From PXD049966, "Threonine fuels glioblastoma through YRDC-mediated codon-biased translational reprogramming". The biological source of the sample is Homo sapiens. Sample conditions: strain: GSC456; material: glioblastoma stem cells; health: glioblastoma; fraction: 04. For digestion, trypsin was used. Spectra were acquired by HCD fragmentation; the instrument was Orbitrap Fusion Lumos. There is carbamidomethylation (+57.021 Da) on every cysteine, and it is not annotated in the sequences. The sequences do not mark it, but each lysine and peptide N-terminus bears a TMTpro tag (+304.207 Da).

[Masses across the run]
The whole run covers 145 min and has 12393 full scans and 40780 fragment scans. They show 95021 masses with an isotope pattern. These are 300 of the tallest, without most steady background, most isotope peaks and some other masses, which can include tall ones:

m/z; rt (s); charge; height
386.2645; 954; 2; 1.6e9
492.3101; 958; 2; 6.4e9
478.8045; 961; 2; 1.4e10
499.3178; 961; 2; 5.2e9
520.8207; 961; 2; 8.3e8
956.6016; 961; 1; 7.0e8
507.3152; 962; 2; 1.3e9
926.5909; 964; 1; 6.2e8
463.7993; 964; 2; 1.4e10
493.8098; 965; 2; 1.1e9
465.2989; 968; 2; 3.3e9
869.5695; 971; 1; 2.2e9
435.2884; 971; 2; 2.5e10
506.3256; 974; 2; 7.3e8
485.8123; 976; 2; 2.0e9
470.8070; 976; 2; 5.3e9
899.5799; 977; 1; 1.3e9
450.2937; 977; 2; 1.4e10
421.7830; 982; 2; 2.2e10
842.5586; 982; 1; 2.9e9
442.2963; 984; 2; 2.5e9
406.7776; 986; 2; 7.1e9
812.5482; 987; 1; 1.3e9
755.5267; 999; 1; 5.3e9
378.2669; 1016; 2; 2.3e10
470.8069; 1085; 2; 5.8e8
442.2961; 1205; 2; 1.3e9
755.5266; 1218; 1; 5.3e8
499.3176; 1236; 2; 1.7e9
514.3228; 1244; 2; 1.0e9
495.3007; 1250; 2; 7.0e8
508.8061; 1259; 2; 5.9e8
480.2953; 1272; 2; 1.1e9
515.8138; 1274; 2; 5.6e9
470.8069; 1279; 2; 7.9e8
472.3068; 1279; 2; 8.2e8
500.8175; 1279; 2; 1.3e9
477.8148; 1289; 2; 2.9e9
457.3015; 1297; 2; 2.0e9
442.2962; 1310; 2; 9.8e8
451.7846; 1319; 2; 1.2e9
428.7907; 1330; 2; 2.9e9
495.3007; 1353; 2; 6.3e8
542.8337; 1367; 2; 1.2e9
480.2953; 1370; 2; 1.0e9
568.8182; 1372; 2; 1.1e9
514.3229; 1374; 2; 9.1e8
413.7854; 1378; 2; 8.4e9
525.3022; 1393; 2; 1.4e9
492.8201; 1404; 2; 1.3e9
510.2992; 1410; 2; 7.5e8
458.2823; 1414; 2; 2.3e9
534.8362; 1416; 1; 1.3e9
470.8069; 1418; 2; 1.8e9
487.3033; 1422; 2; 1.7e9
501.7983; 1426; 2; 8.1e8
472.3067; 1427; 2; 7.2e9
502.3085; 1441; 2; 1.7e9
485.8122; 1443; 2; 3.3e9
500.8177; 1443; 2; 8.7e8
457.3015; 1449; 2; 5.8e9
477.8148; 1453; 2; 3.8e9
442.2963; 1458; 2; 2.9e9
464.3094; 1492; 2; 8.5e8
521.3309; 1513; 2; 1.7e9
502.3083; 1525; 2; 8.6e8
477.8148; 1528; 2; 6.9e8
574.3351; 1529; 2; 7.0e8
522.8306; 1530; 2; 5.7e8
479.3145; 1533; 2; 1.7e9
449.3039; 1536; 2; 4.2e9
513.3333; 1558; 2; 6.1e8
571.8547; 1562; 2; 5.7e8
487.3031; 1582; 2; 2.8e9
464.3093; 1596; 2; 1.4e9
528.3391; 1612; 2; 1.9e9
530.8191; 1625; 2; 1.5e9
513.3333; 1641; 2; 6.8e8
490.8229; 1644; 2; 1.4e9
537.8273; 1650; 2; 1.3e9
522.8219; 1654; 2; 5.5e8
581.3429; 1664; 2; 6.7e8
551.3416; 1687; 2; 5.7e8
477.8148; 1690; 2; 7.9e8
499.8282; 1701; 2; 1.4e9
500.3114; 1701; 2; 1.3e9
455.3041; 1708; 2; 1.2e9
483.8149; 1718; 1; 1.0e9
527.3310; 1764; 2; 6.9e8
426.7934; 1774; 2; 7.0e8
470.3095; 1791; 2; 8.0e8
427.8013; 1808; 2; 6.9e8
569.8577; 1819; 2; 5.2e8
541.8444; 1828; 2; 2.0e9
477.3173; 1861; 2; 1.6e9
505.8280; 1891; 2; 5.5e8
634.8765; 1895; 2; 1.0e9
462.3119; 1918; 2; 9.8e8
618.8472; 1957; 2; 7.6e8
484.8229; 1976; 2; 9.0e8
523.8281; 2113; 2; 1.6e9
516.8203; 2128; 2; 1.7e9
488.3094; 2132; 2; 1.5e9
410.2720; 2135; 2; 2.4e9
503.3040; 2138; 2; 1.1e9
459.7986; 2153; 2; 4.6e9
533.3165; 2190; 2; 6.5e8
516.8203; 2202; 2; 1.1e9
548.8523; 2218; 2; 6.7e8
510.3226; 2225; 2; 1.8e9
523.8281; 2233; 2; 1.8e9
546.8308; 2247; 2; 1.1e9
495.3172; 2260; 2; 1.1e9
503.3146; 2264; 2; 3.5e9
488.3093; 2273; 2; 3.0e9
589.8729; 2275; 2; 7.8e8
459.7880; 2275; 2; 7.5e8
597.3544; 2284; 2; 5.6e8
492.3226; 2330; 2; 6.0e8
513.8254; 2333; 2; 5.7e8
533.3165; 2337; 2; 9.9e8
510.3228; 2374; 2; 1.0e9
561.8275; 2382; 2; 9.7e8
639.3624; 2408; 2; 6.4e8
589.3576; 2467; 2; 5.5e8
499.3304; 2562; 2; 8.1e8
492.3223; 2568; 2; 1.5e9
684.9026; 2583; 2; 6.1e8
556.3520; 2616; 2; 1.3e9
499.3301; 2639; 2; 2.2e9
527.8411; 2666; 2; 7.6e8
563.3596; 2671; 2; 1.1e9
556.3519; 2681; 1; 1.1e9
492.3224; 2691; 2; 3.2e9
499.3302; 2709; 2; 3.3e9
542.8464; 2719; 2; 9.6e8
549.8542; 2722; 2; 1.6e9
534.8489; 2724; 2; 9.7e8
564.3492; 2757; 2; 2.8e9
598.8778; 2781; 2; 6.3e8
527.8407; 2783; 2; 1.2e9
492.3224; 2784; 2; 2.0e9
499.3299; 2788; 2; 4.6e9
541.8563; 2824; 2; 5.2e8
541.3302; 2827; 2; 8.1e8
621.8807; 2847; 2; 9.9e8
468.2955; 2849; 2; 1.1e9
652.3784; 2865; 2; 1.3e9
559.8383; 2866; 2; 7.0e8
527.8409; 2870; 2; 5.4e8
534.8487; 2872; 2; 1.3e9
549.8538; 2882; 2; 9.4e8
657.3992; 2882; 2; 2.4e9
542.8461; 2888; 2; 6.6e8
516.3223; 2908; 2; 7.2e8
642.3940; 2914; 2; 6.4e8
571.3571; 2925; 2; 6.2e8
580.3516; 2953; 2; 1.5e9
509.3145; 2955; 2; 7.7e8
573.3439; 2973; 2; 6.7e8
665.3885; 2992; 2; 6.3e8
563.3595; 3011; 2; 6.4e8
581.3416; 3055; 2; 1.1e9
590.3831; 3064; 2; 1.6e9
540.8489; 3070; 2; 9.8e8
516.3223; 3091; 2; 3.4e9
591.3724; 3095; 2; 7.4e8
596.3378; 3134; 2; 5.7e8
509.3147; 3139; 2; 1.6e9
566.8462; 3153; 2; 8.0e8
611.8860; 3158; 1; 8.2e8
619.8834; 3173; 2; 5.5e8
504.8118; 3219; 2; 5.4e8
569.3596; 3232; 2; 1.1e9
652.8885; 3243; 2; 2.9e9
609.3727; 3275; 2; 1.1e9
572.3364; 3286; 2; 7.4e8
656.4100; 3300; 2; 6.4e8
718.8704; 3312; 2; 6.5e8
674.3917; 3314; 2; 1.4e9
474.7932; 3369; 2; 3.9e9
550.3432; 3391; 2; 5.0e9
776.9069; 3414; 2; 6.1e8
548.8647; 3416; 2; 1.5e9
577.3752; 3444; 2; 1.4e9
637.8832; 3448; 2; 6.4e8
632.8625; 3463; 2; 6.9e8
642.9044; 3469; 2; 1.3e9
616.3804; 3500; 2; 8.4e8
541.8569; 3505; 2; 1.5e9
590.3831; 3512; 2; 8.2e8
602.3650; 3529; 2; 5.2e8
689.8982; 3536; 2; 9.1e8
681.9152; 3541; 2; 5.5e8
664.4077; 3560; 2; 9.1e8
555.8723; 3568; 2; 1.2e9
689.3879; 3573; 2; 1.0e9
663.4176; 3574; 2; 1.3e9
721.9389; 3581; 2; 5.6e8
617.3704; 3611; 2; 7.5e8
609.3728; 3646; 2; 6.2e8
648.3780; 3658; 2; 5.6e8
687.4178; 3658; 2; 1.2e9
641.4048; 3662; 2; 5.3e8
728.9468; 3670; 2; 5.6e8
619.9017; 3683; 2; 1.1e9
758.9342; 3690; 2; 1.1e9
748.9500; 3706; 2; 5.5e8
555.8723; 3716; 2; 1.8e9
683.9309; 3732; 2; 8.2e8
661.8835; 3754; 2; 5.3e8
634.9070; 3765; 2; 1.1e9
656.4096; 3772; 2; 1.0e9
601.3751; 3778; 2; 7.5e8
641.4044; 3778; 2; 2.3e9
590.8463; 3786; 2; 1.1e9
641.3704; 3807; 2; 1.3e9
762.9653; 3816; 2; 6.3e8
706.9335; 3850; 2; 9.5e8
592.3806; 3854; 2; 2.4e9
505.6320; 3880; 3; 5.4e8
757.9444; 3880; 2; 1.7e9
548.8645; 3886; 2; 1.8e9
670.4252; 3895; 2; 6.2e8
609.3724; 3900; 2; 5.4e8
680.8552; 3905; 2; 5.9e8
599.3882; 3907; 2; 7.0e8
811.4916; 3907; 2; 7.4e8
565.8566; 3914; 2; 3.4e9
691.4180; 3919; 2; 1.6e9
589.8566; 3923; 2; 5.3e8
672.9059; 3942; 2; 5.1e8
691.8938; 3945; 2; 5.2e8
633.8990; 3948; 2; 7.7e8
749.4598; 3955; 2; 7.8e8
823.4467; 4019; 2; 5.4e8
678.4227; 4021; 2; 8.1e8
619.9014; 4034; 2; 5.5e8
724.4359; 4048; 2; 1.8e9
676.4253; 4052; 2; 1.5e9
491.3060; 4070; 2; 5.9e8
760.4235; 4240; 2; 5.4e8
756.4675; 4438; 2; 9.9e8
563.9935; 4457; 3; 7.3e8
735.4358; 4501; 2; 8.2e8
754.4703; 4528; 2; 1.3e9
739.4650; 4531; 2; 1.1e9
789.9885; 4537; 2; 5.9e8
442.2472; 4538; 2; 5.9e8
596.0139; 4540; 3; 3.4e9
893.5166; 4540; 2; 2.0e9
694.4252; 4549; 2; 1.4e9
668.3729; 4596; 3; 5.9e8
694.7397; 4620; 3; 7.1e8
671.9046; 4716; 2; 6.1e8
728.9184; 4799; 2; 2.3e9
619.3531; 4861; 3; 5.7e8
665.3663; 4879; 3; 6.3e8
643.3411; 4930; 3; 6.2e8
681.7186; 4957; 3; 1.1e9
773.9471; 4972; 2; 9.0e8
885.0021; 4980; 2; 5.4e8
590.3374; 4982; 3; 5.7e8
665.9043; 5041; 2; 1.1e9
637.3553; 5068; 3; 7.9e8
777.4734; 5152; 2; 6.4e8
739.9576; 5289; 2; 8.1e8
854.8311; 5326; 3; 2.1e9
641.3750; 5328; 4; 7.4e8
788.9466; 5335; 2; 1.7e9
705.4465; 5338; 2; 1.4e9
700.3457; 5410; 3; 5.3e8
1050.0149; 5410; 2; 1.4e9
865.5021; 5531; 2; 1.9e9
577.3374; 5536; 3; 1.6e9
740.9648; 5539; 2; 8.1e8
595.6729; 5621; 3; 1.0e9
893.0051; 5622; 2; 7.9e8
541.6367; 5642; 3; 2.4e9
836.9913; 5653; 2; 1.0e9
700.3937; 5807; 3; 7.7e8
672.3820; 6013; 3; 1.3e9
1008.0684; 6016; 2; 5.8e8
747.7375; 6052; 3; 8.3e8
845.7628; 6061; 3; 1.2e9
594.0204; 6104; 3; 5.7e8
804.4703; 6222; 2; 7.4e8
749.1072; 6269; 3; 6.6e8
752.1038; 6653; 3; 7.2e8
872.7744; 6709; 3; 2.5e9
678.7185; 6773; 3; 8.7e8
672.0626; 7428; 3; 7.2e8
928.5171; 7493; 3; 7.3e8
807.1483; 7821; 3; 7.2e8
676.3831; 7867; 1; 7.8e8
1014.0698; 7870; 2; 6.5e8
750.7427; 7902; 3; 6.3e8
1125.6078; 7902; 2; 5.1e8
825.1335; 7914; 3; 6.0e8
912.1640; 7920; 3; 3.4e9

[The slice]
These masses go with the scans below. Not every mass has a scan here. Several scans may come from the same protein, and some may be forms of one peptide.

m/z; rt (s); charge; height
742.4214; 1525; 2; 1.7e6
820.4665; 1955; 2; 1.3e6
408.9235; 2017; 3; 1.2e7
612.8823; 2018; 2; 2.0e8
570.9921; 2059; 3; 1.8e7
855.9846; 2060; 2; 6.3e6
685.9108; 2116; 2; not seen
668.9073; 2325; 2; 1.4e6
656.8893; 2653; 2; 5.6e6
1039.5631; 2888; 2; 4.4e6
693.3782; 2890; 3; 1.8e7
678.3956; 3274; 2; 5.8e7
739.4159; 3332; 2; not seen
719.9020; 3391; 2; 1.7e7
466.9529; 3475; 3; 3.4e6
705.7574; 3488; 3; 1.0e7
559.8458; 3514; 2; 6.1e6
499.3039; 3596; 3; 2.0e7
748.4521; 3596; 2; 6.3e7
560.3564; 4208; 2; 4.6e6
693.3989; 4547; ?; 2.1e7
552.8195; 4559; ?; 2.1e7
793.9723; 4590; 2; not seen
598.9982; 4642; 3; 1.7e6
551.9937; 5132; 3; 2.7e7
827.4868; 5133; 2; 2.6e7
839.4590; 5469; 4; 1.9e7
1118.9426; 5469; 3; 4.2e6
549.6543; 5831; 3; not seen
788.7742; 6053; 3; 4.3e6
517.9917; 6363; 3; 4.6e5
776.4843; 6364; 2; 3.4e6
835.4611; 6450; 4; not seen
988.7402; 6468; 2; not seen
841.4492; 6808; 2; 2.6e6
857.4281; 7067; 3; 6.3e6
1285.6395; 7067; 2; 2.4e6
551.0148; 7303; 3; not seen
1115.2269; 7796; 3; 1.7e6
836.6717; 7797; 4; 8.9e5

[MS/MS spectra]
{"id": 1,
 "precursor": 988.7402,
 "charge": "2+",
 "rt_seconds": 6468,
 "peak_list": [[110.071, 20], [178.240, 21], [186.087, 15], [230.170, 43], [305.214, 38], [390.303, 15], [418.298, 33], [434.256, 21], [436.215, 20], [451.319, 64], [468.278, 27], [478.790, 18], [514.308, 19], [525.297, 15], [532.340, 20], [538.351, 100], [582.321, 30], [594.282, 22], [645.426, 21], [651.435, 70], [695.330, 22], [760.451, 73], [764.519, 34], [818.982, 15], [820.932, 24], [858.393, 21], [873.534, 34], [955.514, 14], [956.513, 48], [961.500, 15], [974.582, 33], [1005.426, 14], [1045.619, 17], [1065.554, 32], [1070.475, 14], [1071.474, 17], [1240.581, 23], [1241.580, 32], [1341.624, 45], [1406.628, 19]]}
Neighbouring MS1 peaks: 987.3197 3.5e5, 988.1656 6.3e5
Peak identities: no ion series assigned
Proposed sequence: none found

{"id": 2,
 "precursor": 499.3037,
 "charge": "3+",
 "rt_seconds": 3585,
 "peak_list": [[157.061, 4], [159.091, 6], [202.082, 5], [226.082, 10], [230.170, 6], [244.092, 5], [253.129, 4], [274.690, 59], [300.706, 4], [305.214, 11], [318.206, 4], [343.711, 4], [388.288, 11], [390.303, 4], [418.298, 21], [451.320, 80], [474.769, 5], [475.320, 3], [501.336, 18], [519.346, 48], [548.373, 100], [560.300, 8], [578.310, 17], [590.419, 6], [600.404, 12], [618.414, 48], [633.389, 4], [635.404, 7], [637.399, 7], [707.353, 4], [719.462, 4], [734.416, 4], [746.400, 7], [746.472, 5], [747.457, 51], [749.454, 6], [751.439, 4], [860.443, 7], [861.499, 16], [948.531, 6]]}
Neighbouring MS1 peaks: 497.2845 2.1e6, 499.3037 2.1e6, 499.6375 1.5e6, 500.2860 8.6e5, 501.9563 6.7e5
Peak identities: y1 = 451.320, y2 = 548.373, y2++ = 274.690, y3 = 635.404, y3++ = 318.206, y4 = 749.454, b1 = 418.298, b2 = 519.346, b3 = 618.414, b4 = 747.457, b5 = 861.499, b6 = 948.531, b2-H2O = 501.336, b3-H2O = 600.404, a1 = 390.303, a3 = 590.419, a4 = 719.462, int(NS) = 202.082, int(EN-H2O) = 226.082, int(EN) = 244.092, intact tag = 305.214
Proposed sequence: LTVENSPK (confident)

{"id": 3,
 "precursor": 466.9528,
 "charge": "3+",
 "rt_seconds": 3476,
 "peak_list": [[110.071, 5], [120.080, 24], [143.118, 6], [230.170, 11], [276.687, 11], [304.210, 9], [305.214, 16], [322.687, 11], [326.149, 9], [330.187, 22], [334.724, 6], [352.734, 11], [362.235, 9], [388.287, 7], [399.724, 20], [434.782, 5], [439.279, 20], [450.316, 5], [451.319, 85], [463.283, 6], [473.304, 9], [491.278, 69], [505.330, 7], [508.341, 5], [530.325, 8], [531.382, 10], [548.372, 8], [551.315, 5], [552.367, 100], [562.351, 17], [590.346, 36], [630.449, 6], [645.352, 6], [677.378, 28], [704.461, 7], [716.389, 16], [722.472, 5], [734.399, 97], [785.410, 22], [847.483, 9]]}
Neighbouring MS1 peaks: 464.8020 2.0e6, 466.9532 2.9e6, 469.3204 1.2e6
Peak identities: y1 = 451.319, y2 = 552.367, y2++ = 276.687, y4 = 722.472, b1 = 362.235, b2 = 491.278, b3 = 590.346, b4 = 677.378, b5 = 734.399, b6 = 847.483, y4-H2O = 704.461, y4-H2O++ = 352.734, b5-H2O = 716.389, a2 = 463.283, a3 = 562.351, intact tag = 305.214
Proposed sequence: GEVSGLTK (confident)

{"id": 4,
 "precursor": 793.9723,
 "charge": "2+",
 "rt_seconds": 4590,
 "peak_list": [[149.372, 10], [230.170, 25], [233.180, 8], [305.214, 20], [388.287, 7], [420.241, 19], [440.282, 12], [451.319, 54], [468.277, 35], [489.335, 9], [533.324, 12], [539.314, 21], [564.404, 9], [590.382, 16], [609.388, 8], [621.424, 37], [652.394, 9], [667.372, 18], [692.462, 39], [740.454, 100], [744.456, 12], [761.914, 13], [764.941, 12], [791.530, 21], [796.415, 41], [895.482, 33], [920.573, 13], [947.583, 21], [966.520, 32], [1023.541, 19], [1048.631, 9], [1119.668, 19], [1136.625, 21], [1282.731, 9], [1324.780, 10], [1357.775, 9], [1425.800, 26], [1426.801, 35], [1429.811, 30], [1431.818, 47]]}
Peak identities: y1 = 451.319, y2 = 564.404, y3 = 621.424, y4 = 692.462, y5 = 791.530, y6 = 920.573, y7 = 1048.631, y8 = 1119.668, b1 = 468.277, b2 = 539.314, b3 = 667.372, b4 = 796.415, b5 = 895.482, b6 = 966.520, b7 = 1023.541, b8 = 1136.625, a1 = 440.282, intact tag = 305.214
Proposed sequence: YAQEVAGLK (confident)

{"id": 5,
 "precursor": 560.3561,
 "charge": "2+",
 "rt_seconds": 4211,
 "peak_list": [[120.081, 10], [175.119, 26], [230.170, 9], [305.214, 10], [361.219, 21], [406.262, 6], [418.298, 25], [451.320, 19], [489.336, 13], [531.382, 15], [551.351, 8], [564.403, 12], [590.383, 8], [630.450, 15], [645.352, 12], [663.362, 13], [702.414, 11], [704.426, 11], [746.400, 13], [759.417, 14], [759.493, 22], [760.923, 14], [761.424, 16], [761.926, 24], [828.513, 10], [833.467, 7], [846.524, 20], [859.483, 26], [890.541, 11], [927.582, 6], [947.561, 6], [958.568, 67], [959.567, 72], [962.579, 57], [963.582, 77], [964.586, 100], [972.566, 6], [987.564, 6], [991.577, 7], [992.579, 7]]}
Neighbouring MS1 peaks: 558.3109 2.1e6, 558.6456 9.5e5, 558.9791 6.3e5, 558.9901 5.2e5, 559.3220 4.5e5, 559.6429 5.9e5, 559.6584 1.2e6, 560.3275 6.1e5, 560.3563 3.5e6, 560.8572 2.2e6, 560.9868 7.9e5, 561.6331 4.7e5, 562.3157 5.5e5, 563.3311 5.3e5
Peak identities: y1 = 175.119, y3 = 361.219, y6 = 702.414, b1 = 418.298, b2 = 531.382, b3 = 630.450, b4 = 759.493, b5 = 846.524, b5-H2O = 828.513, b6-H2O = 927.582, parent-H2O++ = 551.351, intact tag = 305.214
Proposed sequence: LLVESVR (confident)

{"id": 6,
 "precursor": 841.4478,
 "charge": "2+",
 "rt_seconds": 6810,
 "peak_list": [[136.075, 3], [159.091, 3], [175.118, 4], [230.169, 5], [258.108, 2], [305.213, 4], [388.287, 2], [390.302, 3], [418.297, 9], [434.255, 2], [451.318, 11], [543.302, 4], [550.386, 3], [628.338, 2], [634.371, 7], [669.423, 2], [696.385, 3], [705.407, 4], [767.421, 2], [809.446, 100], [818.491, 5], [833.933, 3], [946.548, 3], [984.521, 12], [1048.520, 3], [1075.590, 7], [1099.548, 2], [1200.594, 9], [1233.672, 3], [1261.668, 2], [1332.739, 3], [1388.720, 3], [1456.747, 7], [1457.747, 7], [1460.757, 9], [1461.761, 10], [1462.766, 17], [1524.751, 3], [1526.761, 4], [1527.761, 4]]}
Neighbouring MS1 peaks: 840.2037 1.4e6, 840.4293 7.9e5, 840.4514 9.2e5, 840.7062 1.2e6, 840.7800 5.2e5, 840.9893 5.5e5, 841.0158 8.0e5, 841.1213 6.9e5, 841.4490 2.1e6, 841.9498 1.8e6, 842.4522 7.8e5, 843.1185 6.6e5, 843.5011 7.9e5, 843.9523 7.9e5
Peak identities: y1 = 175.118, y8 = 1048.520, b1 = 418.297, b3 = 634.371, b4 = 705.407, b5 = 818.491, b6 = 946.548, b7 = 1075.590, b8 = 1261.668, y4-CH4SO = 543.302, y8-CH4SO = 984.521, y9-CH4SO = 1099.548, y10-CH4SO = 1200.594, a1 = 390.302, a8 = 1233.672, parent-CH4SO++ = 809.446, imm W = 159.091, intact tag = 305.213
Proposed sequence: ITDAIQEWVM[+15.9949]R (confident)

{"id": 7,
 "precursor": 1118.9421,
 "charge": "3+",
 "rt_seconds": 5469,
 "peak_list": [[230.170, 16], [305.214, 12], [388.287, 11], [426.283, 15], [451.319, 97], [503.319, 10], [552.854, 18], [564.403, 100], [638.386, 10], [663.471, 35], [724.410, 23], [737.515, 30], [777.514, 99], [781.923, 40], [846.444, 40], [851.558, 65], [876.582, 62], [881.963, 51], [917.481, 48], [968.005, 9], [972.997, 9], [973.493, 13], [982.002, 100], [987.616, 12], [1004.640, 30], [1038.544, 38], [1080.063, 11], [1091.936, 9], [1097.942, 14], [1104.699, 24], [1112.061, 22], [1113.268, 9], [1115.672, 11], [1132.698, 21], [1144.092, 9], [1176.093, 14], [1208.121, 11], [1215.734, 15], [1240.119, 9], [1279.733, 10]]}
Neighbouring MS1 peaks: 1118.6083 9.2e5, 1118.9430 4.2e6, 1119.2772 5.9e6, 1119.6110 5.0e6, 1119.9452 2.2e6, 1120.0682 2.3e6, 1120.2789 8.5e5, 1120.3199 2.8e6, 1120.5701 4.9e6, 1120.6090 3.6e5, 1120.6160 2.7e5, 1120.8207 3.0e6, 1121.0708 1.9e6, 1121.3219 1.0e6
Peak identities: y1 = 451.319, y2 = 564.403, y3 = 663.471, y4 = 777.514, y5 = 876.582, y6 = 1004.640, y7 = 1132.698, y8 = 1279.733, b1 = 737.515, b2 = 851.558, b2++ = 426.283, b4++ = 503.319, b5 = 1104.699, b5++ = 552.854, b7++ = 638.386, b9++ = 724.410, b10++ = 781.923, b11++ = 846.444, b12++ = 881.963, b13++ = 917.481, b14++ = 982.002, b15++ = 1038.544, b16++ = 1112.061, b17++ = 1176.093, b18++ = 1240.119, y7-NH3 = 1115.672, y8-CH4SO = 1215.734, b4-H2O = 987.616, b14-H2O++ = 972.997, b14-NH3++ = 973.493, parent-NH3+++ = 1113.268, intact tag = 305.214
Proposed sequence: KNPGVGNGDDEAAELM[+15.9949]QQVNVLK (confident)

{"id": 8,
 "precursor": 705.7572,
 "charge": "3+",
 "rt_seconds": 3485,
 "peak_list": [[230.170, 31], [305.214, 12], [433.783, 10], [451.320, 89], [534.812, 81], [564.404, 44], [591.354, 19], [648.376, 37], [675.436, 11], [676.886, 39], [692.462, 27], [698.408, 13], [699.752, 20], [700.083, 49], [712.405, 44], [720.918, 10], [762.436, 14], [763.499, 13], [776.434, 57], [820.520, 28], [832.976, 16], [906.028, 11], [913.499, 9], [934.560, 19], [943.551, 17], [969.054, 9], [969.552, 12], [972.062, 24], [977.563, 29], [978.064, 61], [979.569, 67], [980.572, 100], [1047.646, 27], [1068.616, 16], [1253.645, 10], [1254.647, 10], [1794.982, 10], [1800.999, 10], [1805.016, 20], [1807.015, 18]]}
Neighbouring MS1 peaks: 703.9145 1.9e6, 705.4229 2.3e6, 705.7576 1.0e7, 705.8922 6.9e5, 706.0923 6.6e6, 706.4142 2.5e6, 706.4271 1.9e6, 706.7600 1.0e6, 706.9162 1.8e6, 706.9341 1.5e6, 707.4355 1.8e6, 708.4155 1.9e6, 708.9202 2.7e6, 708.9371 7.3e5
Peak identities: y1 = 451.320, y2 = 564.404, y3 = 692.462, y4 = 763.499, y5 = 820.520, y6 = 934.560, y7 = 1047.646, b2++ = 433.783, b4 = 1068.616, b4++ = 534.812, b5++ = 591.354, b6++ = 648.376, b7++ = 676.886, b8++ = 712.405, b9++ = 776.434, b10++ = 832.976, y3-NH3 = 675.436, parent-H2O+++ = 699.752, parent-NH3+++ = 700.083, intact tag = 305.214
Proposed sequence: KESDLNGAQIK (confident)

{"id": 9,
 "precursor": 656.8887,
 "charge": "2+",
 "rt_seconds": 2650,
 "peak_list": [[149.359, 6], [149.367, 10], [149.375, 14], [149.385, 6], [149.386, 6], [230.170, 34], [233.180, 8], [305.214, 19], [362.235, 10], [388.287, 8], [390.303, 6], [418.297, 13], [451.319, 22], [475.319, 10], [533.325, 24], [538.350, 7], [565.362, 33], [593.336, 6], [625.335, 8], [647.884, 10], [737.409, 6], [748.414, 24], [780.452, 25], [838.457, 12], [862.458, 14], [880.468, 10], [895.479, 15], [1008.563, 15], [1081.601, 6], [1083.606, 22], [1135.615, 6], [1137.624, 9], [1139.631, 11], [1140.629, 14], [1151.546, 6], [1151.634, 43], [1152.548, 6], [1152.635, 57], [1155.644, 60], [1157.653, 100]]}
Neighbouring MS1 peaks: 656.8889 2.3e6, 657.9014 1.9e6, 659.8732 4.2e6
Peak identities: y1 = 451.319, y2 = 565.362, y4 = 737.409, y5 = 838.457, b1 = 362.235, b2 = 475.319, b5 = 748.414, b6 = 862.458, parent-H2O++ = 647.884, intact tag = 305.214
Proposed sequence: GITGDNK (confident)

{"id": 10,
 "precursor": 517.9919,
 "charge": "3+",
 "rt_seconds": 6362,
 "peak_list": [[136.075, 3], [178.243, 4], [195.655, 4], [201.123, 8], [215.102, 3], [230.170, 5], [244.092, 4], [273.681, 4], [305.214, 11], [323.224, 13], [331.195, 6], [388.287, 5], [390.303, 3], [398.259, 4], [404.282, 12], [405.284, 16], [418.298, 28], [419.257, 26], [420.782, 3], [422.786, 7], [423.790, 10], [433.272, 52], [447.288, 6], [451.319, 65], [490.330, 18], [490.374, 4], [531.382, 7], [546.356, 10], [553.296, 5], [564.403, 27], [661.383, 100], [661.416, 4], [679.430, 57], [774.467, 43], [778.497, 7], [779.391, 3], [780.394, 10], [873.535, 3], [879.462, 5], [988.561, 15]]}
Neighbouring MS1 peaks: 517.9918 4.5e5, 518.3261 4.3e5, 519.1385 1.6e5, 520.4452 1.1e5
Peak identities: y1 = 451.319, y2 = 564.403, y3 = 679.430, y4 = 778.497, b1 = 418.298, b2 = 546.356, b3 = 661.383, b4 = 774.467, b5 = 873.535, b6 = 988.561, y3-H2O = 661.416, a1 = 390.303, int(VD) = 215.102, int(QD) = 244.092, intact tag = 305.214
Proposed sequence: IQDLVDLK (confident)

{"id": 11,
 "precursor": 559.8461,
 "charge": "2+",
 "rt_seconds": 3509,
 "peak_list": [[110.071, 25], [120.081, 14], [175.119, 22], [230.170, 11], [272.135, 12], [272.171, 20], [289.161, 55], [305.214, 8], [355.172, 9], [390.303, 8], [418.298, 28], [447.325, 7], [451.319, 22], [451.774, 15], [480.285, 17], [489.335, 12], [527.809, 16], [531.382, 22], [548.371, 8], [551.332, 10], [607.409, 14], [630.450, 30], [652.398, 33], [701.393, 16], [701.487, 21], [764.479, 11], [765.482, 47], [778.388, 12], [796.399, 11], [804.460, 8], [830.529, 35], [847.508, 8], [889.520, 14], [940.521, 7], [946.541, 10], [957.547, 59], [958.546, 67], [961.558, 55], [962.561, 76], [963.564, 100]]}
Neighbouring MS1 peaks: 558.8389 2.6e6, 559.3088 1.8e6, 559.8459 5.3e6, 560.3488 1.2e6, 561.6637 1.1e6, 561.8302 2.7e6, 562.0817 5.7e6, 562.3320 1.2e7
Peak identities: y1 = 175.119, y2 = 289.161, y6 = 701.393, b1 = 418.298, b2 = 531.382, b3 = 630.450, b4 = 701.487, b5 = 830.529, y2-NH3 = 272.135, a1 = 390.303, parent-NH3++ = 551.332, intact tag = 305.214
Proposed sequence: LLVAENR (tentative) / ILVAENR (tentative)
The I/L forms fit the peaks equally well.

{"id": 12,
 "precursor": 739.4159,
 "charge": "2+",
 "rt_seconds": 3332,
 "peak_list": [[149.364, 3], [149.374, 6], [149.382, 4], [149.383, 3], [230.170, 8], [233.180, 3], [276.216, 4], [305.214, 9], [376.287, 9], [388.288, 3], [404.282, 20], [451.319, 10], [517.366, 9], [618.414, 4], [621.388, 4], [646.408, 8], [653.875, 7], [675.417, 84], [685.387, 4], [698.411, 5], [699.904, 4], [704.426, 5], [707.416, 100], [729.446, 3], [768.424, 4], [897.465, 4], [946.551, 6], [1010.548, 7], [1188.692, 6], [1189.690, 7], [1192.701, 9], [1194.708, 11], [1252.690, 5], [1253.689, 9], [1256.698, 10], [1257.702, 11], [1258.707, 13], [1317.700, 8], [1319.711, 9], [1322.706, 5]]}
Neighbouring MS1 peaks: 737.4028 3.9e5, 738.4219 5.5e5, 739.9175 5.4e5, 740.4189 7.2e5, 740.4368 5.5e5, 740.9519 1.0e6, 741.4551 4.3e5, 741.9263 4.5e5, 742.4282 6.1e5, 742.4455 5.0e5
Peak identities: y1 = 451.319, y3 = 685.387, b1 = 404.282, b2 = 517.366, b3 = 646.408, y3-CH4SO = 621.388, y4-CH4SO = 768.424, y5-CH4SO = 897.465, y6-CH4SO = 1010.548, b4-CH4SO = 729.446, a1 = 376.287, a3 = 618.414, parent-CH4SO++ = 707.416, intact tag = 305.214
Proposed sequence: VLEM[+15.9949]SM[+15.9949]K (fairly confident)

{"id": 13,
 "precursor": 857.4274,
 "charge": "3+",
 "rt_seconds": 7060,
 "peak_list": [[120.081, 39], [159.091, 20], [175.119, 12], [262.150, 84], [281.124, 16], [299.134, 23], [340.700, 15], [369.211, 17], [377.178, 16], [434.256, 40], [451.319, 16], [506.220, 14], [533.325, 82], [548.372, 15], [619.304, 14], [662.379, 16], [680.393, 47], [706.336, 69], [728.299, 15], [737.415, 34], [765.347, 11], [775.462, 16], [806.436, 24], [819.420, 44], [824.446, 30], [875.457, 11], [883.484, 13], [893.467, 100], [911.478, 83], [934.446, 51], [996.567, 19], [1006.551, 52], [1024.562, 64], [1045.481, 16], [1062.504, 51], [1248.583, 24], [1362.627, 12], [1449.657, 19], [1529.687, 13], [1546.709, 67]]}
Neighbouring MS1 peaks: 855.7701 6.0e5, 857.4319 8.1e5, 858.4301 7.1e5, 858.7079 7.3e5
Peak identities: y1 = 175.119, y2 = 262.150, y3 = 377.178, y4 = 506.220, y5 = 619.304, y6 = 706.336, y7 = 819.420, y8 = 934.446, y9 = 1062.504, y10 = 1248.583, y11 = 1362.627, y12 = 1449.657, y13 = 1546.709, b1 = 434.256, b2 = 533.325, b3 = 680.393, b4 = 737.415, b5 = 824.446, b6 = 911.478, b7 = 1024.562, y9-NH3 = 1045.481, y13-NH3 = 1529.687, y13-NH3++ = 765.347, b3-H2O = 662.379, b5-H2O = 806.436, b6-H2O = 893.467, b7-H2O = 1006.551, a6 = 883.484, a7 = 996.567, int(PSN-H2O) = 281.124, int(PSN) = 299.134, int(PSNWQD) = 728.299, imm F = 120.081, imm W = 159.091
Proposed sequence: EVFGSSLPSNWQDISLEDSR (confident)

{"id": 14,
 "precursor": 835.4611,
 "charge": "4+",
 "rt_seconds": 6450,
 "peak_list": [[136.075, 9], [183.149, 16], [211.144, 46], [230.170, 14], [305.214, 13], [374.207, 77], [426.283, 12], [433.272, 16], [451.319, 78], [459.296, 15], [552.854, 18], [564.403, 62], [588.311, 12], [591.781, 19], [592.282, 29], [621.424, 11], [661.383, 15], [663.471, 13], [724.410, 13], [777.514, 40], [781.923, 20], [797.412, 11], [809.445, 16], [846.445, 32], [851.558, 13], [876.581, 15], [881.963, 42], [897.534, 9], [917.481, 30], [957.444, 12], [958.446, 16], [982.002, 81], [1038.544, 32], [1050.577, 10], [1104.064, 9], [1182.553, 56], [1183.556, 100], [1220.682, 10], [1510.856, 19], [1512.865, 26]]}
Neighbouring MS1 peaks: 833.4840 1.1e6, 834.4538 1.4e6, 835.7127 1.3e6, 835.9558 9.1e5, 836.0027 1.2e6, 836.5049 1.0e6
Compared with scan 7, the neutral mass is about 15.99 Da lighter. Shared peaks include scan 7's b13++, b14++, b15++, y1, y2, y3, y4 and y5. Moved by the same mass, divided by the ion's charge: that scan's b16++ to 1104.064.
Peak identities: y1 = 451.319, y2 = 564.403, y3 = 663.471, y4 = 777.514, y5 = 876.581, b2 = 851.558, b2++ = 426.283, b5++ = 552.854, b9++ = 724.410, b10++ = 781.923, b11++ = 846.445, b12++ = 881.963, b13++ = 917.481, b14++ = 982.002, b15++ = 1038.544, b16++ = 1104.064, intact tag = 305.214
Proposed sequence: KNPGVGNGDDEAAELMQQVNVLK (confident)

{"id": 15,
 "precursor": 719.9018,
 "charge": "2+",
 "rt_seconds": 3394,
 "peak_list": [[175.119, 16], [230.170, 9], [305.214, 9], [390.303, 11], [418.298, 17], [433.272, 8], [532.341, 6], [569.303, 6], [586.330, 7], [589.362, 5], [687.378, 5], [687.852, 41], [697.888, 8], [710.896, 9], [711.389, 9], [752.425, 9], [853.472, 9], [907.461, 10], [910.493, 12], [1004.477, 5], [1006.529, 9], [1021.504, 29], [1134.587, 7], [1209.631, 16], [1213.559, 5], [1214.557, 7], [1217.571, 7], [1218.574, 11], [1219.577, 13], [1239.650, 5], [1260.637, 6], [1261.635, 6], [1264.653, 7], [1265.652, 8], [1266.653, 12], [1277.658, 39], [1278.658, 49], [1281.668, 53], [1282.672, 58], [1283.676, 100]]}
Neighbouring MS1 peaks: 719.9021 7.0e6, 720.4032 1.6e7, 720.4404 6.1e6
Peak identities: y1 = 175.119, y6 = 586.330, y7 = 687.378, y9 = 907.461, y10 = 1021.504, b1 = 418.298, b2 = 532.341, b3 = 589.362, b4 = 752.425, b5 = 853.472, b6 = 910.493, y6-NH3 = 569.303, y10-NH3 = 1004.477, a1 = 390.303, parent-H2O++ = 710.896, parent-NH3++ = 711.389, intact tag = 305.214
Proposed sequence: INGYTGPGTVR (confident)

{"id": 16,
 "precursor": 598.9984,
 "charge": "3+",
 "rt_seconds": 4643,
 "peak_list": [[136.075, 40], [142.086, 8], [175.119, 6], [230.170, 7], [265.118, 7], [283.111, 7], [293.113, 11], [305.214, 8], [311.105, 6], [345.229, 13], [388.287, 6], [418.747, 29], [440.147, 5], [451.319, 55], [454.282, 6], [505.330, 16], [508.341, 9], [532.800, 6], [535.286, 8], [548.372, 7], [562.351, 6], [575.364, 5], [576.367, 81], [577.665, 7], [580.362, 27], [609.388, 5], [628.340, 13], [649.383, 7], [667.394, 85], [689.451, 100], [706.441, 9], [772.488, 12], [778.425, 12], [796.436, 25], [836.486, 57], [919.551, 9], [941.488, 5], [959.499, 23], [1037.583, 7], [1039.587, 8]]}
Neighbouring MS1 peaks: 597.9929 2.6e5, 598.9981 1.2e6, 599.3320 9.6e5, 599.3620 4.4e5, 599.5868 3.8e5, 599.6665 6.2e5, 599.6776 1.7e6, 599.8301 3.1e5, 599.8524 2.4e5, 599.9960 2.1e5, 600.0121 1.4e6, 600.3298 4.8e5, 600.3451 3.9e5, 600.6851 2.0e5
Peak identities: y1 = 451.319, y2 = 580.362, y3 = 667.394, y4 = 796.436, y5 = 959.499, b2 = 505.330, b3 = 576.367, b4 = 689.451, b5 = 836.486, y2-H2O = 562.351, y3-H2O = 649.383, y4-H2O = 778.425, y5-H2O = 941.488, b5-CH4SO = 772.488, a3 = 548.372, parent-CH4SO+++ = 577.665, int(YE-CO) = 265.118, int(M[+15.9949]Y-CO) = 283.111, int(YE) = 293.113, int(M[+15.9949]Y) = 311.105, int(M[+15.9949]YE) = 440.147, imm Y = 136.075, intact tag = 305.214
Proposed sequence: SLALM[+15.9949]YESEK (confident)

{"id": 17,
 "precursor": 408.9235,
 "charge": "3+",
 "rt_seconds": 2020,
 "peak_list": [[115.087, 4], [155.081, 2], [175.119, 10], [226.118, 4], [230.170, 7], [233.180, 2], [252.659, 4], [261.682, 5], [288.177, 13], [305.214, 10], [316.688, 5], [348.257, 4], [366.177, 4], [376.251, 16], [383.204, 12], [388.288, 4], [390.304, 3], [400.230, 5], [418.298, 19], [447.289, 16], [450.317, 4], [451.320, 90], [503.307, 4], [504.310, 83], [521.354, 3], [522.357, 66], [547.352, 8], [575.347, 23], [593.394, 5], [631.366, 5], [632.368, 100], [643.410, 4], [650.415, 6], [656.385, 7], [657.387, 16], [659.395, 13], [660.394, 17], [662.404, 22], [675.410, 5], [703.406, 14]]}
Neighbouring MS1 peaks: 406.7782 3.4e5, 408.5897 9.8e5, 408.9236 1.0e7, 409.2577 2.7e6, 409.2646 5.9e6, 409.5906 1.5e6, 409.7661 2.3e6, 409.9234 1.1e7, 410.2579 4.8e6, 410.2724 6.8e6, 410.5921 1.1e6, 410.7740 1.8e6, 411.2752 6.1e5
Peak identities: y1 = 451.320, y2 = 522.357, y2++ = 261.682, y3 = 593.394, y4 = 650.415, b1 = 376.251, b2 = 447.289, b3 = 504.310, b4 = 575.347, b5 = 632.368, b6 = 703.406, a1 = 348.257, a4 = 547.352, a6 = 675.410, intact tag = 305.214
Proposed sequence: AAGAGAAK (confident)

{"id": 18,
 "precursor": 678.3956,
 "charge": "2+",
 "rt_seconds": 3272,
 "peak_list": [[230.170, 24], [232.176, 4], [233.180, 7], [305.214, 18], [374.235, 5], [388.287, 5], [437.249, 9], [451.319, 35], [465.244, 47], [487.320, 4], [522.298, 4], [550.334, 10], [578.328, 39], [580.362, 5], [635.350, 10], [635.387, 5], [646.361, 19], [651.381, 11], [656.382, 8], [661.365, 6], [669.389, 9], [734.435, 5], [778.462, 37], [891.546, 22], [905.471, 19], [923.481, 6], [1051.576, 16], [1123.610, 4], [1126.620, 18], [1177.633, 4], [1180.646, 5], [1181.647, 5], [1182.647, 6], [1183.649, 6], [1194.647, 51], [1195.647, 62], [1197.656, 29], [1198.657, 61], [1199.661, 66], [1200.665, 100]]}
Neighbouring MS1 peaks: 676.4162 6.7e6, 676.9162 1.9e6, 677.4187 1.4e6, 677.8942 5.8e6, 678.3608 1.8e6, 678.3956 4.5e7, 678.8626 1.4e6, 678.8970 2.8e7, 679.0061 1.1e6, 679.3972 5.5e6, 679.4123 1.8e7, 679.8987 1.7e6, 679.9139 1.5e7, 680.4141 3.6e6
Peak identities: no ion series assigned
Proposed sequence: not identified

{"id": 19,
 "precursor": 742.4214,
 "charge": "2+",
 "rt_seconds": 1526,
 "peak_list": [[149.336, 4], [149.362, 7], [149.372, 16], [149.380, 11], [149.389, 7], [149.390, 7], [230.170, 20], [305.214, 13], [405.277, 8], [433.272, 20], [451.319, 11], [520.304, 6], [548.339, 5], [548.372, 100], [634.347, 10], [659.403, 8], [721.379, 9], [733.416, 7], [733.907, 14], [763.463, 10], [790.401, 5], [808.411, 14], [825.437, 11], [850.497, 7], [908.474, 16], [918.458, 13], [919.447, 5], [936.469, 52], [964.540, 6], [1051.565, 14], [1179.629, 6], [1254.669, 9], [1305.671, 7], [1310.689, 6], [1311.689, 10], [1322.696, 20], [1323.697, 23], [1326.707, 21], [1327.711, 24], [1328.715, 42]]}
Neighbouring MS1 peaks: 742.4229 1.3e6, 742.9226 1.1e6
Peak identities: y1 = 451.319, y2 = 548.372, y4 = 763.463, y5 = 850.497, y6 = 964.540, y7 = 1051.565, b1 = 433.272, b2 = 520.304, b3 = 634.347, b4 = 721.379, b5 = 808.411, b6 = 936.469, y3-NH3 = 659.403, b5-H2O = 790.401, b6-H2O = 918.458, b6-NH3 = 919.447, a1 = 405.277, a6 = 908.474, parent-H2O++ = 733.416, parent-NH3++ = 733.907, intact tag = 305.214
Proposed sequence: QSNSSQPK (confident)

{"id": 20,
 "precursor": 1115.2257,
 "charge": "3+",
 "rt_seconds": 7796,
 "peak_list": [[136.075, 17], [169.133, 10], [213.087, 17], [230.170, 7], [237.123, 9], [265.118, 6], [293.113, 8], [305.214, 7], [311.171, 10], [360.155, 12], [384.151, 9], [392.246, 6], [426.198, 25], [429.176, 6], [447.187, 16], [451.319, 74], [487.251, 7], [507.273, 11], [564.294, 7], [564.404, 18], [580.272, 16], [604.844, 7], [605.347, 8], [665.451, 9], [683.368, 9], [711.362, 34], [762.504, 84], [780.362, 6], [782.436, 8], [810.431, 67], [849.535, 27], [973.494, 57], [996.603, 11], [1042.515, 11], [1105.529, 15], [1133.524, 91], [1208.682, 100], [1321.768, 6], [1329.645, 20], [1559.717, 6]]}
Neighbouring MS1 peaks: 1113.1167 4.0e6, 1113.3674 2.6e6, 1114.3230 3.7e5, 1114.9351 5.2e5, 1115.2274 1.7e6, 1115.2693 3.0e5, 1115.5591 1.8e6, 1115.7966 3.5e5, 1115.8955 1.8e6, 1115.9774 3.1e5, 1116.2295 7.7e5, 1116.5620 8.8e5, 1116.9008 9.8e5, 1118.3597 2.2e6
Peak identities: y1 = 451.319, y2 = 564.404, y3 = 665.451, y4 = 762.504, y5 = 849.535, y6 = 996.603, y8 = 1208.682, y8++ = 604.844, y9 = 1321.768, b1 = 392.246, b2 = 507.273, b3 = 564.294, b4 = 711.362, b5 = 810.431, b6 = 973.494, b7 = 1133.524, b9 = 1329.645, a4 = 683.368, a5 = 782.436, a7 = 1105.529, int(PD) = 213.087, int(TY-CO) = 237.123, int(TY) = 265.118, int(YE) = 293.113, int(PVN) = 311.171, int(PDF) = 360.155, int(PVND) = 426.198, int(PDFS) = 447.187, imm Y = 136.075, intact tag = 305.214, y8++ isotope = 605.347
Proposed sequence: SDGFVYCPVNDATYEIPDFSPTIK (confident)

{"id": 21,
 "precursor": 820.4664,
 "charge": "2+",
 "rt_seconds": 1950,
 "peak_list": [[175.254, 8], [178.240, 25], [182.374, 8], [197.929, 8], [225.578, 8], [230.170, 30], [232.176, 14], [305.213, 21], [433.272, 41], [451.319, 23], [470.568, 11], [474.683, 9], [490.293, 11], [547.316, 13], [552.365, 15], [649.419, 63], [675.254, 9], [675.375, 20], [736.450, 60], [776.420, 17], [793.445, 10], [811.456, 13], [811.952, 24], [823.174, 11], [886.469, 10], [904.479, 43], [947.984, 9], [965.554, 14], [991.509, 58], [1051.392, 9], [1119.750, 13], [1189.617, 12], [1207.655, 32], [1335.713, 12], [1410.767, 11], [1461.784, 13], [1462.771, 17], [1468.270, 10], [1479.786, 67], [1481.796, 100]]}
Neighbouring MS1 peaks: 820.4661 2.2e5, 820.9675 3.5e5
Peak identities: y1 = 451.319, y2 = 552.365, y3 = 649.419, y4 = 736.450, y6 = 965.554, y9 = 1207.655, b1 = 433.272, b2 = 490.293, b3 = 547.316, b4 = 675.375, b5 = 776.420, b6 = 904.479, b7 = 991.509, b9 = 1189.617, b6-H2O = 886.469, parent-H2O++ = 811.456, parent-NH3++ = 811.952, intact tag = 305.213
Proposed sequence: QGGQTQSPTK (confident)

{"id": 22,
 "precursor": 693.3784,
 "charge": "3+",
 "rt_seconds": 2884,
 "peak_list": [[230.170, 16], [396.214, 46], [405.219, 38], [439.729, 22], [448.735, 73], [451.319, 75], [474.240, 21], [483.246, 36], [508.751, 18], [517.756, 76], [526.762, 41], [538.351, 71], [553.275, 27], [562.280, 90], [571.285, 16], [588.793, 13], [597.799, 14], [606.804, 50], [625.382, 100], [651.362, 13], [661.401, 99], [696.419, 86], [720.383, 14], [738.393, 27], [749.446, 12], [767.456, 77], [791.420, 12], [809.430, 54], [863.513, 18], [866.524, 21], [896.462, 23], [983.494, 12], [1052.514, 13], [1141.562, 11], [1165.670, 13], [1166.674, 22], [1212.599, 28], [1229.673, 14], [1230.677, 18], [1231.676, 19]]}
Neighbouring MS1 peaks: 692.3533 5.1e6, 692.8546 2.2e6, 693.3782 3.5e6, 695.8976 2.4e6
Peak identities: y1 = 451.319, y2 = 538.351, y3 = 625.382, y4 = 696.419, y5 = 767.456, y6 = 866.524, b4 = 651.362, b5 = 738.393, b6 = 809.430, b7 = 896.462, b8 = 983.494, b10 = 1141.562, b11 = 1212.599, y5-H2O = 749.446, b5-H2O = 720.383, b6-H2O = 791.420, b9-H2O = 1052.514
Proposed sequence: TSTGSASSSAAVAASSK (confident)

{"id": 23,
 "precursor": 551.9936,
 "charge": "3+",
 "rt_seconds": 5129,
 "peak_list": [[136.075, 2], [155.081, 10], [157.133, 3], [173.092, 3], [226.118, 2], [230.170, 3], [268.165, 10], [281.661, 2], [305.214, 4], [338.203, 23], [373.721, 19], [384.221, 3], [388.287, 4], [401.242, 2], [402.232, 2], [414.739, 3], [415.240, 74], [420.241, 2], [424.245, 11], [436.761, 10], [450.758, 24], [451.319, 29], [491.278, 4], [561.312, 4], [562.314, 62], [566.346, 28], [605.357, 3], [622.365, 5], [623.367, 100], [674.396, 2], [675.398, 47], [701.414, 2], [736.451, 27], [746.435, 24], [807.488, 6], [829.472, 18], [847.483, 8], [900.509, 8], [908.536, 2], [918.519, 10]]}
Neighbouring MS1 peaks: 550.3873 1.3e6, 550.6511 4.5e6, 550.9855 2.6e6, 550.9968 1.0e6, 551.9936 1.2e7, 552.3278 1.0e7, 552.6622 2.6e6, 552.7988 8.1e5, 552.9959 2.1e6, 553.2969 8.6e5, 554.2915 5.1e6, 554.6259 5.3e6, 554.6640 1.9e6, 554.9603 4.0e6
Peak identities: y1 = 451.319, y2 = 566.346, y3 = 623.367, y4 = 736.451, y5 = 807.488, y6 = 908.536, b1 = 420.241, b2 = 491.278, b3 = 562.314, b4 = 675.398, b5 = 746.435, b6 = 847.483, b7 = 918.519, y3-H2O = 605.357, b6-H2O = 829.472, b7-H2O = 900.509, int(AT-H2O) = 155.081, int(AT) = 173.092, intact tag = 305.214
Proposed sequence: DAALATALGDK (confident)

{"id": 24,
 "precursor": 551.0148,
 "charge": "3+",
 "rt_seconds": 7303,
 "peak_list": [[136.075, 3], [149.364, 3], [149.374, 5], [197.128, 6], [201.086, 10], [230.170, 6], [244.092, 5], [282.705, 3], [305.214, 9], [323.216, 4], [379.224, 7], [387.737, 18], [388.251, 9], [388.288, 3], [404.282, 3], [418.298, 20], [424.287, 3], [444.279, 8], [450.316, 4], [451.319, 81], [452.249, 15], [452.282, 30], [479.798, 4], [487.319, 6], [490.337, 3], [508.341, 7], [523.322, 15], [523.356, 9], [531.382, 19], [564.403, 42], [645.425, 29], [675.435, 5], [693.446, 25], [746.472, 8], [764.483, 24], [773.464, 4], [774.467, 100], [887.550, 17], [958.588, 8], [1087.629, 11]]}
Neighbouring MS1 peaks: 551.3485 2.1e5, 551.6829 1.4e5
Peak identities: y1 = 451.319, y2 = 564.403, y2++ = 282.705, y3 = 693.446, y4 = 764.483, b1 = 418.298, b2 = 531.382, b3 = 645.425, b4 = 774.467, b5 = 887.550, b6 = 958.588, b7 = 1087.629, y3-H2O = 675.435, y4-H2O = 746.472, int(AE) = 201.086, int(NE) = 244.092, intact tag = 305.214
Proposed sequence: ILNELAELK (confident)

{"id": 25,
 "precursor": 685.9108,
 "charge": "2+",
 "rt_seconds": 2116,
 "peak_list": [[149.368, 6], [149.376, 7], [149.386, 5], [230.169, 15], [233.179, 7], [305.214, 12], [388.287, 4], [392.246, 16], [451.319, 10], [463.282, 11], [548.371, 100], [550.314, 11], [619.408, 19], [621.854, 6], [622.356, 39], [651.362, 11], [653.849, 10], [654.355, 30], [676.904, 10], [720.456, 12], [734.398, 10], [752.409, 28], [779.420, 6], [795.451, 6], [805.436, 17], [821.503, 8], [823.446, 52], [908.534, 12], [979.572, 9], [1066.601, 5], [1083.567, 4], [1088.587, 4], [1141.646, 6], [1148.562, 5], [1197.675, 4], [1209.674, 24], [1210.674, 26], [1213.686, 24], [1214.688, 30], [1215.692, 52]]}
Peak identities: y1 = 451.319, y2 = 548.371, y3 = 619.408, y4 = 720.456, y5 = 821.503, y6 = 908.534, y7 = 979.572, b1 = 392.246, b2 = 463.282, b3 = 550.314, b4 = 651.362, b5 = 752.409, b6 = 823.446, b5-H2O = 734.398, b6-H2O = 805.436, a6 = 795.451, parent-H2O++ = 676.904, intact tag = 305.214
Proposed sequence: SASTTAPK (confident)

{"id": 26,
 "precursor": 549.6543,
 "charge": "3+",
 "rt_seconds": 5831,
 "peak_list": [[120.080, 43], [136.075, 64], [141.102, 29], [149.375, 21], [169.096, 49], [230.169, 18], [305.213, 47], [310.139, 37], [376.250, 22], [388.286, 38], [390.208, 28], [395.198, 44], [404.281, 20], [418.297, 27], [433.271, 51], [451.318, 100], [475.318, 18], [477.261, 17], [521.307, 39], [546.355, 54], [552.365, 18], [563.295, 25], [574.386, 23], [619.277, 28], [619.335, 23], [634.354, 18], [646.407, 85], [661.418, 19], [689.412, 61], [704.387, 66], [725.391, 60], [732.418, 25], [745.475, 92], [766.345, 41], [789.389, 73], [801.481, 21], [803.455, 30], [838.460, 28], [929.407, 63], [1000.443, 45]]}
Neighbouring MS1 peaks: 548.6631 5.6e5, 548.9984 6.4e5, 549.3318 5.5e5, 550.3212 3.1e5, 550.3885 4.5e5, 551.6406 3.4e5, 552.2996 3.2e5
Peak identities: y5 = 563.295, y7 = 789.389, y7++ = 395.198, b1 = 418.297, b3 = 646.407, b4 = 745.475, y7-CH4SO = 725.391, intact tag = 305.213
Proposed sequence: LVEVIPEGAM[+15.9949]LR (fairly confident)

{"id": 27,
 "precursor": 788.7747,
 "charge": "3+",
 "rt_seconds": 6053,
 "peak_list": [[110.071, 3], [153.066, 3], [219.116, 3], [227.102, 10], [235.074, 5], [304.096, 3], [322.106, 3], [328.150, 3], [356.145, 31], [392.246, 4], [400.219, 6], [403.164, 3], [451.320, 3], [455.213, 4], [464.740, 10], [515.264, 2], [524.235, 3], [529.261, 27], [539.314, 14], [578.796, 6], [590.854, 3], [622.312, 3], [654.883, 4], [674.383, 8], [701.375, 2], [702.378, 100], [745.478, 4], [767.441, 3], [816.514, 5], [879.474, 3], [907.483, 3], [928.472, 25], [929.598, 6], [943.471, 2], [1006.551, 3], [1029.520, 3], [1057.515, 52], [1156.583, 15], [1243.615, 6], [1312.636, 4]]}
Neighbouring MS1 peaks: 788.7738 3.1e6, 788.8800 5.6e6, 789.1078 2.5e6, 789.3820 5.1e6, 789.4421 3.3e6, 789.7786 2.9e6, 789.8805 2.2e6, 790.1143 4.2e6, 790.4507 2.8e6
Peak identities: y1 = 451.320, y5 = 943.471, b4 = 745.478, b5 = 816.514, b6 = 929.598, b8++ = 590.854, b9++ = 654.883, y5-CH4SO = 879.474, parent-CH4SO+++ = 767.441, imm H = 110.071
Proposed sequence: LLVDAIHNQLTDM[+15.9949]EK (fairly confident)

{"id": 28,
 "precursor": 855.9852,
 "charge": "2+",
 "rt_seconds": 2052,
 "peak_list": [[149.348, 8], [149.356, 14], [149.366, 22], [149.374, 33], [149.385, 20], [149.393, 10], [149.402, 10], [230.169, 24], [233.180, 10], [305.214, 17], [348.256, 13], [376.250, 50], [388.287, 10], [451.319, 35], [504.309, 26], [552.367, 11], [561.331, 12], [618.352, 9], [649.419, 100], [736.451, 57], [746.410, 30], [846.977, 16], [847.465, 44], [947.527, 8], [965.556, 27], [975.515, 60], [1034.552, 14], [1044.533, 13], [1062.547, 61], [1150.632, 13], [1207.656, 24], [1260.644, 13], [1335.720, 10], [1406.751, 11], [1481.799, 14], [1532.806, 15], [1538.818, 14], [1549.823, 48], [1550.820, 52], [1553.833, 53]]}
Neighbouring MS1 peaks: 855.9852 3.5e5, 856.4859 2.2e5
Against scan 21, the neutral mass is about 71.04 Da heavier. Recurring here: scan 21's y1, y2, y3, y4, y6 and y9. Moved by the same mass: that scan's b1 to 504.309 (b2 here), b2 to 561.331 (b3 here), b3 to 618.352 (b4 here), b4 to 746.410 (b5 here), b5 to 847.465 (b6 here).
Peak identities: y1 = 451.319, y2 = 552.367, y3 = 649.419, y4 = 736.451, y6 = 965.556, y8 = 1150.632, y9 = 1207.656, y10 = 1335.720, b1 = 376.250, b2 = 504.309, b3 = 561.331, b4 = 618.352, b5 = 746.410, b6 = 847.465, b7 = 975.515, b8 = 1062.547, b10 = 1260.644, b8-H2O = 1044.533, a1 = 348.256, a7 = 947.527, a8 = 1034.552, parent-H2O++ = 846.977, intact tag = 305.214
Proposed sequence: AQGGQTQSPTK (confident)

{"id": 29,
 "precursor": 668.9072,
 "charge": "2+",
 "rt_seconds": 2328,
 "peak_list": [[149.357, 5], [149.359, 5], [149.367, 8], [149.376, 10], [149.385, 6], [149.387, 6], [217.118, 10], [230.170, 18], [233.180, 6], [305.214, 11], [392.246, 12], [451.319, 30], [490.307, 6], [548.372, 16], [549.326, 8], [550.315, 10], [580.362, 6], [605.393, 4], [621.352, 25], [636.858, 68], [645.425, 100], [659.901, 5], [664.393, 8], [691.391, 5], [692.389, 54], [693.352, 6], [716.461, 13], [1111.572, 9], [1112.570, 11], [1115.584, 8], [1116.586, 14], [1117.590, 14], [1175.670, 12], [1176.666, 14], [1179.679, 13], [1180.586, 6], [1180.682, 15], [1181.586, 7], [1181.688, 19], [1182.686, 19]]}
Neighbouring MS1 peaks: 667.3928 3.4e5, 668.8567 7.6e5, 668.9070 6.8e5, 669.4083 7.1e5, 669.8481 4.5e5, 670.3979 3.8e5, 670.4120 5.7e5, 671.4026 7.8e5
Peak identities: y1 = 451.319, y2 = 548.372, y3 = 645.425, y4 = 716.461, b1 = 392.246, b3 = 550.315, b4 = 621.352, b5 = 692.389, a5 = 664.393, parent-H2O++ = 659.901, intact tag = 305.214
Proposed sequence: SGTAAPPK (confident)

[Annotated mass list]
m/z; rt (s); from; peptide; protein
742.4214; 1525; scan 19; QSNSSQPK; ANKRD50
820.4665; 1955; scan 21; QGGQTQSPTK; CAP2
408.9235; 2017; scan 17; AAGAGAAK; H1-5
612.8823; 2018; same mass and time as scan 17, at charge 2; AAGAGAAK; H1-5
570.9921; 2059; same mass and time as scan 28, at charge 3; AQGGQTQSPTK; CAP2
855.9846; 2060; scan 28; AQGGQTQSPTK; CAP2
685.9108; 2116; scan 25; SASTTAPK; WDR11
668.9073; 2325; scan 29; SGTAAPPK; ANKRD50
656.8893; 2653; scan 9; GITGDNK; WDR19
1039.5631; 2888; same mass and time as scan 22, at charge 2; TSTGSASSSAAVAASSK; CLIP2
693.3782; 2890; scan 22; TSTGSASSSAAVAASSK; CLIP2
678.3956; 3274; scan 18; unlabelled; -
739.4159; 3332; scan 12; VLEM[+15.9949]SM[+15.9949]K; WDR11
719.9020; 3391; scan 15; INGYTGPGTVR; RELA
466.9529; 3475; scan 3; GEVSGLTK; CDKAL1
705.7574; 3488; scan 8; KESDLNGAQIK; LMNB1
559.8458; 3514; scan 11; LLVAENR (I or L uncertain); CLIP2 (or a close relative)
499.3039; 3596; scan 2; LTVENSPK; DENR
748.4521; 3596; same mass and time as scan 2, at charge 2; LTVENSPK; DENR
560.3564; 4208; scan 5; LLVESVR; CLIP2
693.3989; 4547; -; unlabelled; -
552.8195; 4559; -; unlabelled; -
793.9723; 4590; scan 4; YAQEVAGLK; CLIP2
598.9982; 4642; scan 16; SLALM[+15.9949]YESEK; SNAP29
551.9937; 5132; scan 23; DAALATALGDK; LMNB1
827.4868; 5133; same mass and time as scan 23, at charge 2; DAALATALGDK; LMNB1
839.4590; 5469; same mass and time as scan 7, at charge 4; KNPGVGNGDDEAAELM[+15.9949]QQVNVLK; MAPRE1
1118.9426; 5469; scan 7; KNPGVGNGDDEAAELM[+15.9949]QQVNVLK; MAPRE1
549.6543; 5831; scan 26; LVEVIPEGAM[+15.9949]LR; CDKAL1
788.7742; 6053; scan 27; LLVDAIHNQLTDM[+15.9949]EK; UFSP2
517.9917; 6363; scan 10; IQDLVDLK; WDR19
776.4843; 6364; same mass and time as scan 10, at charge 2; IQDLVDLK; WDR19
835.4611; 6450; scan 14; KNPGVGNGDDEAAELMQQVNVLK; MAPRE1
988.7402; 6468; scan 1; unlabelled; -
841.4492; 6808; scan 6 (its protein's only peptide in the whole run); ITDAIQEWVM[+15.9949]R; CTPS1 (rests on one peptide)
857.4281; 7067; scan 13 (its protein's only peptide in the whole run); EVFGSSLPSNWQDISLEDSR; MRPL50 (rests on one peptide)
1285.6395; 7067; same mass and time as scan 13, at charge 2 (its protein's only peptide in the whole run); EVFGSSLPSNWQDISLEDSR; MRPL50 (rests on one peptide)
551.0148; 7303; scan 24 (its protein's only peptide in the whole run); ILNELAELK; DIAPH2 (rests on one peptide)
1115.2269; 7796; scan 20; SDGFVYCPVNDATYEIPDFSPTIK; WDR19
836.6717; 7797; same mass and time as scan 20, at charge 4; SDGFVYCPVNDATYEIPDFSPTIK; WDR19

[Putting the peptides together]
- Scans 3 and 26: 2 peptides of Threonylcarbamoyladenosine tRNA methylthiotransferase (CDKAL1, Q5VV42). These scans cover residues 278-289 and 509-516 of its 579 residues.
- Scans 4, 5, 11 and 22: 4 peptides of CAP-Gly domain-containing linker protein 2 (CLIP2, Q9UDT6). These scans cover residues 23-39, 419-425, 588-596 and 787-793 of its 1046 residues. 1 of the peptides could also come from a close relative.
- Scans 8 and 23: 2 peptides of Lamin-B1 (LMNB1, P20700). These scans cover residues 124-134 and 146-156 of its 586 residues.
- Scans 9, 10 and 20: 3 peptides of WD repeat-containing protein 19 (WDR19, Q8NEZ3). These scans cover residues 300-307, 536-559 and 801-807 of its 1342 residues.
- Scans 12 and 25: 2 peptides of WD repeat-containing protein 11 (WDR11, Q9BZH6). These scans cover residues 820-826 and 944-951 of its 1224 residues.
- Scans 19 and 29: 2 peptides of Ankyrin repeat domain-containing protein 50 (ANKRD50, Q9ULJ7). These scans cover residues 1288-1295 and 1313-1320 of its 1429 residues.
- Scans 21 and 28: 2 peptides of Adenylyl cyclase-associated protein 2 (CAP2, P40123). These scans cover residues 294-304 of its 477 residues.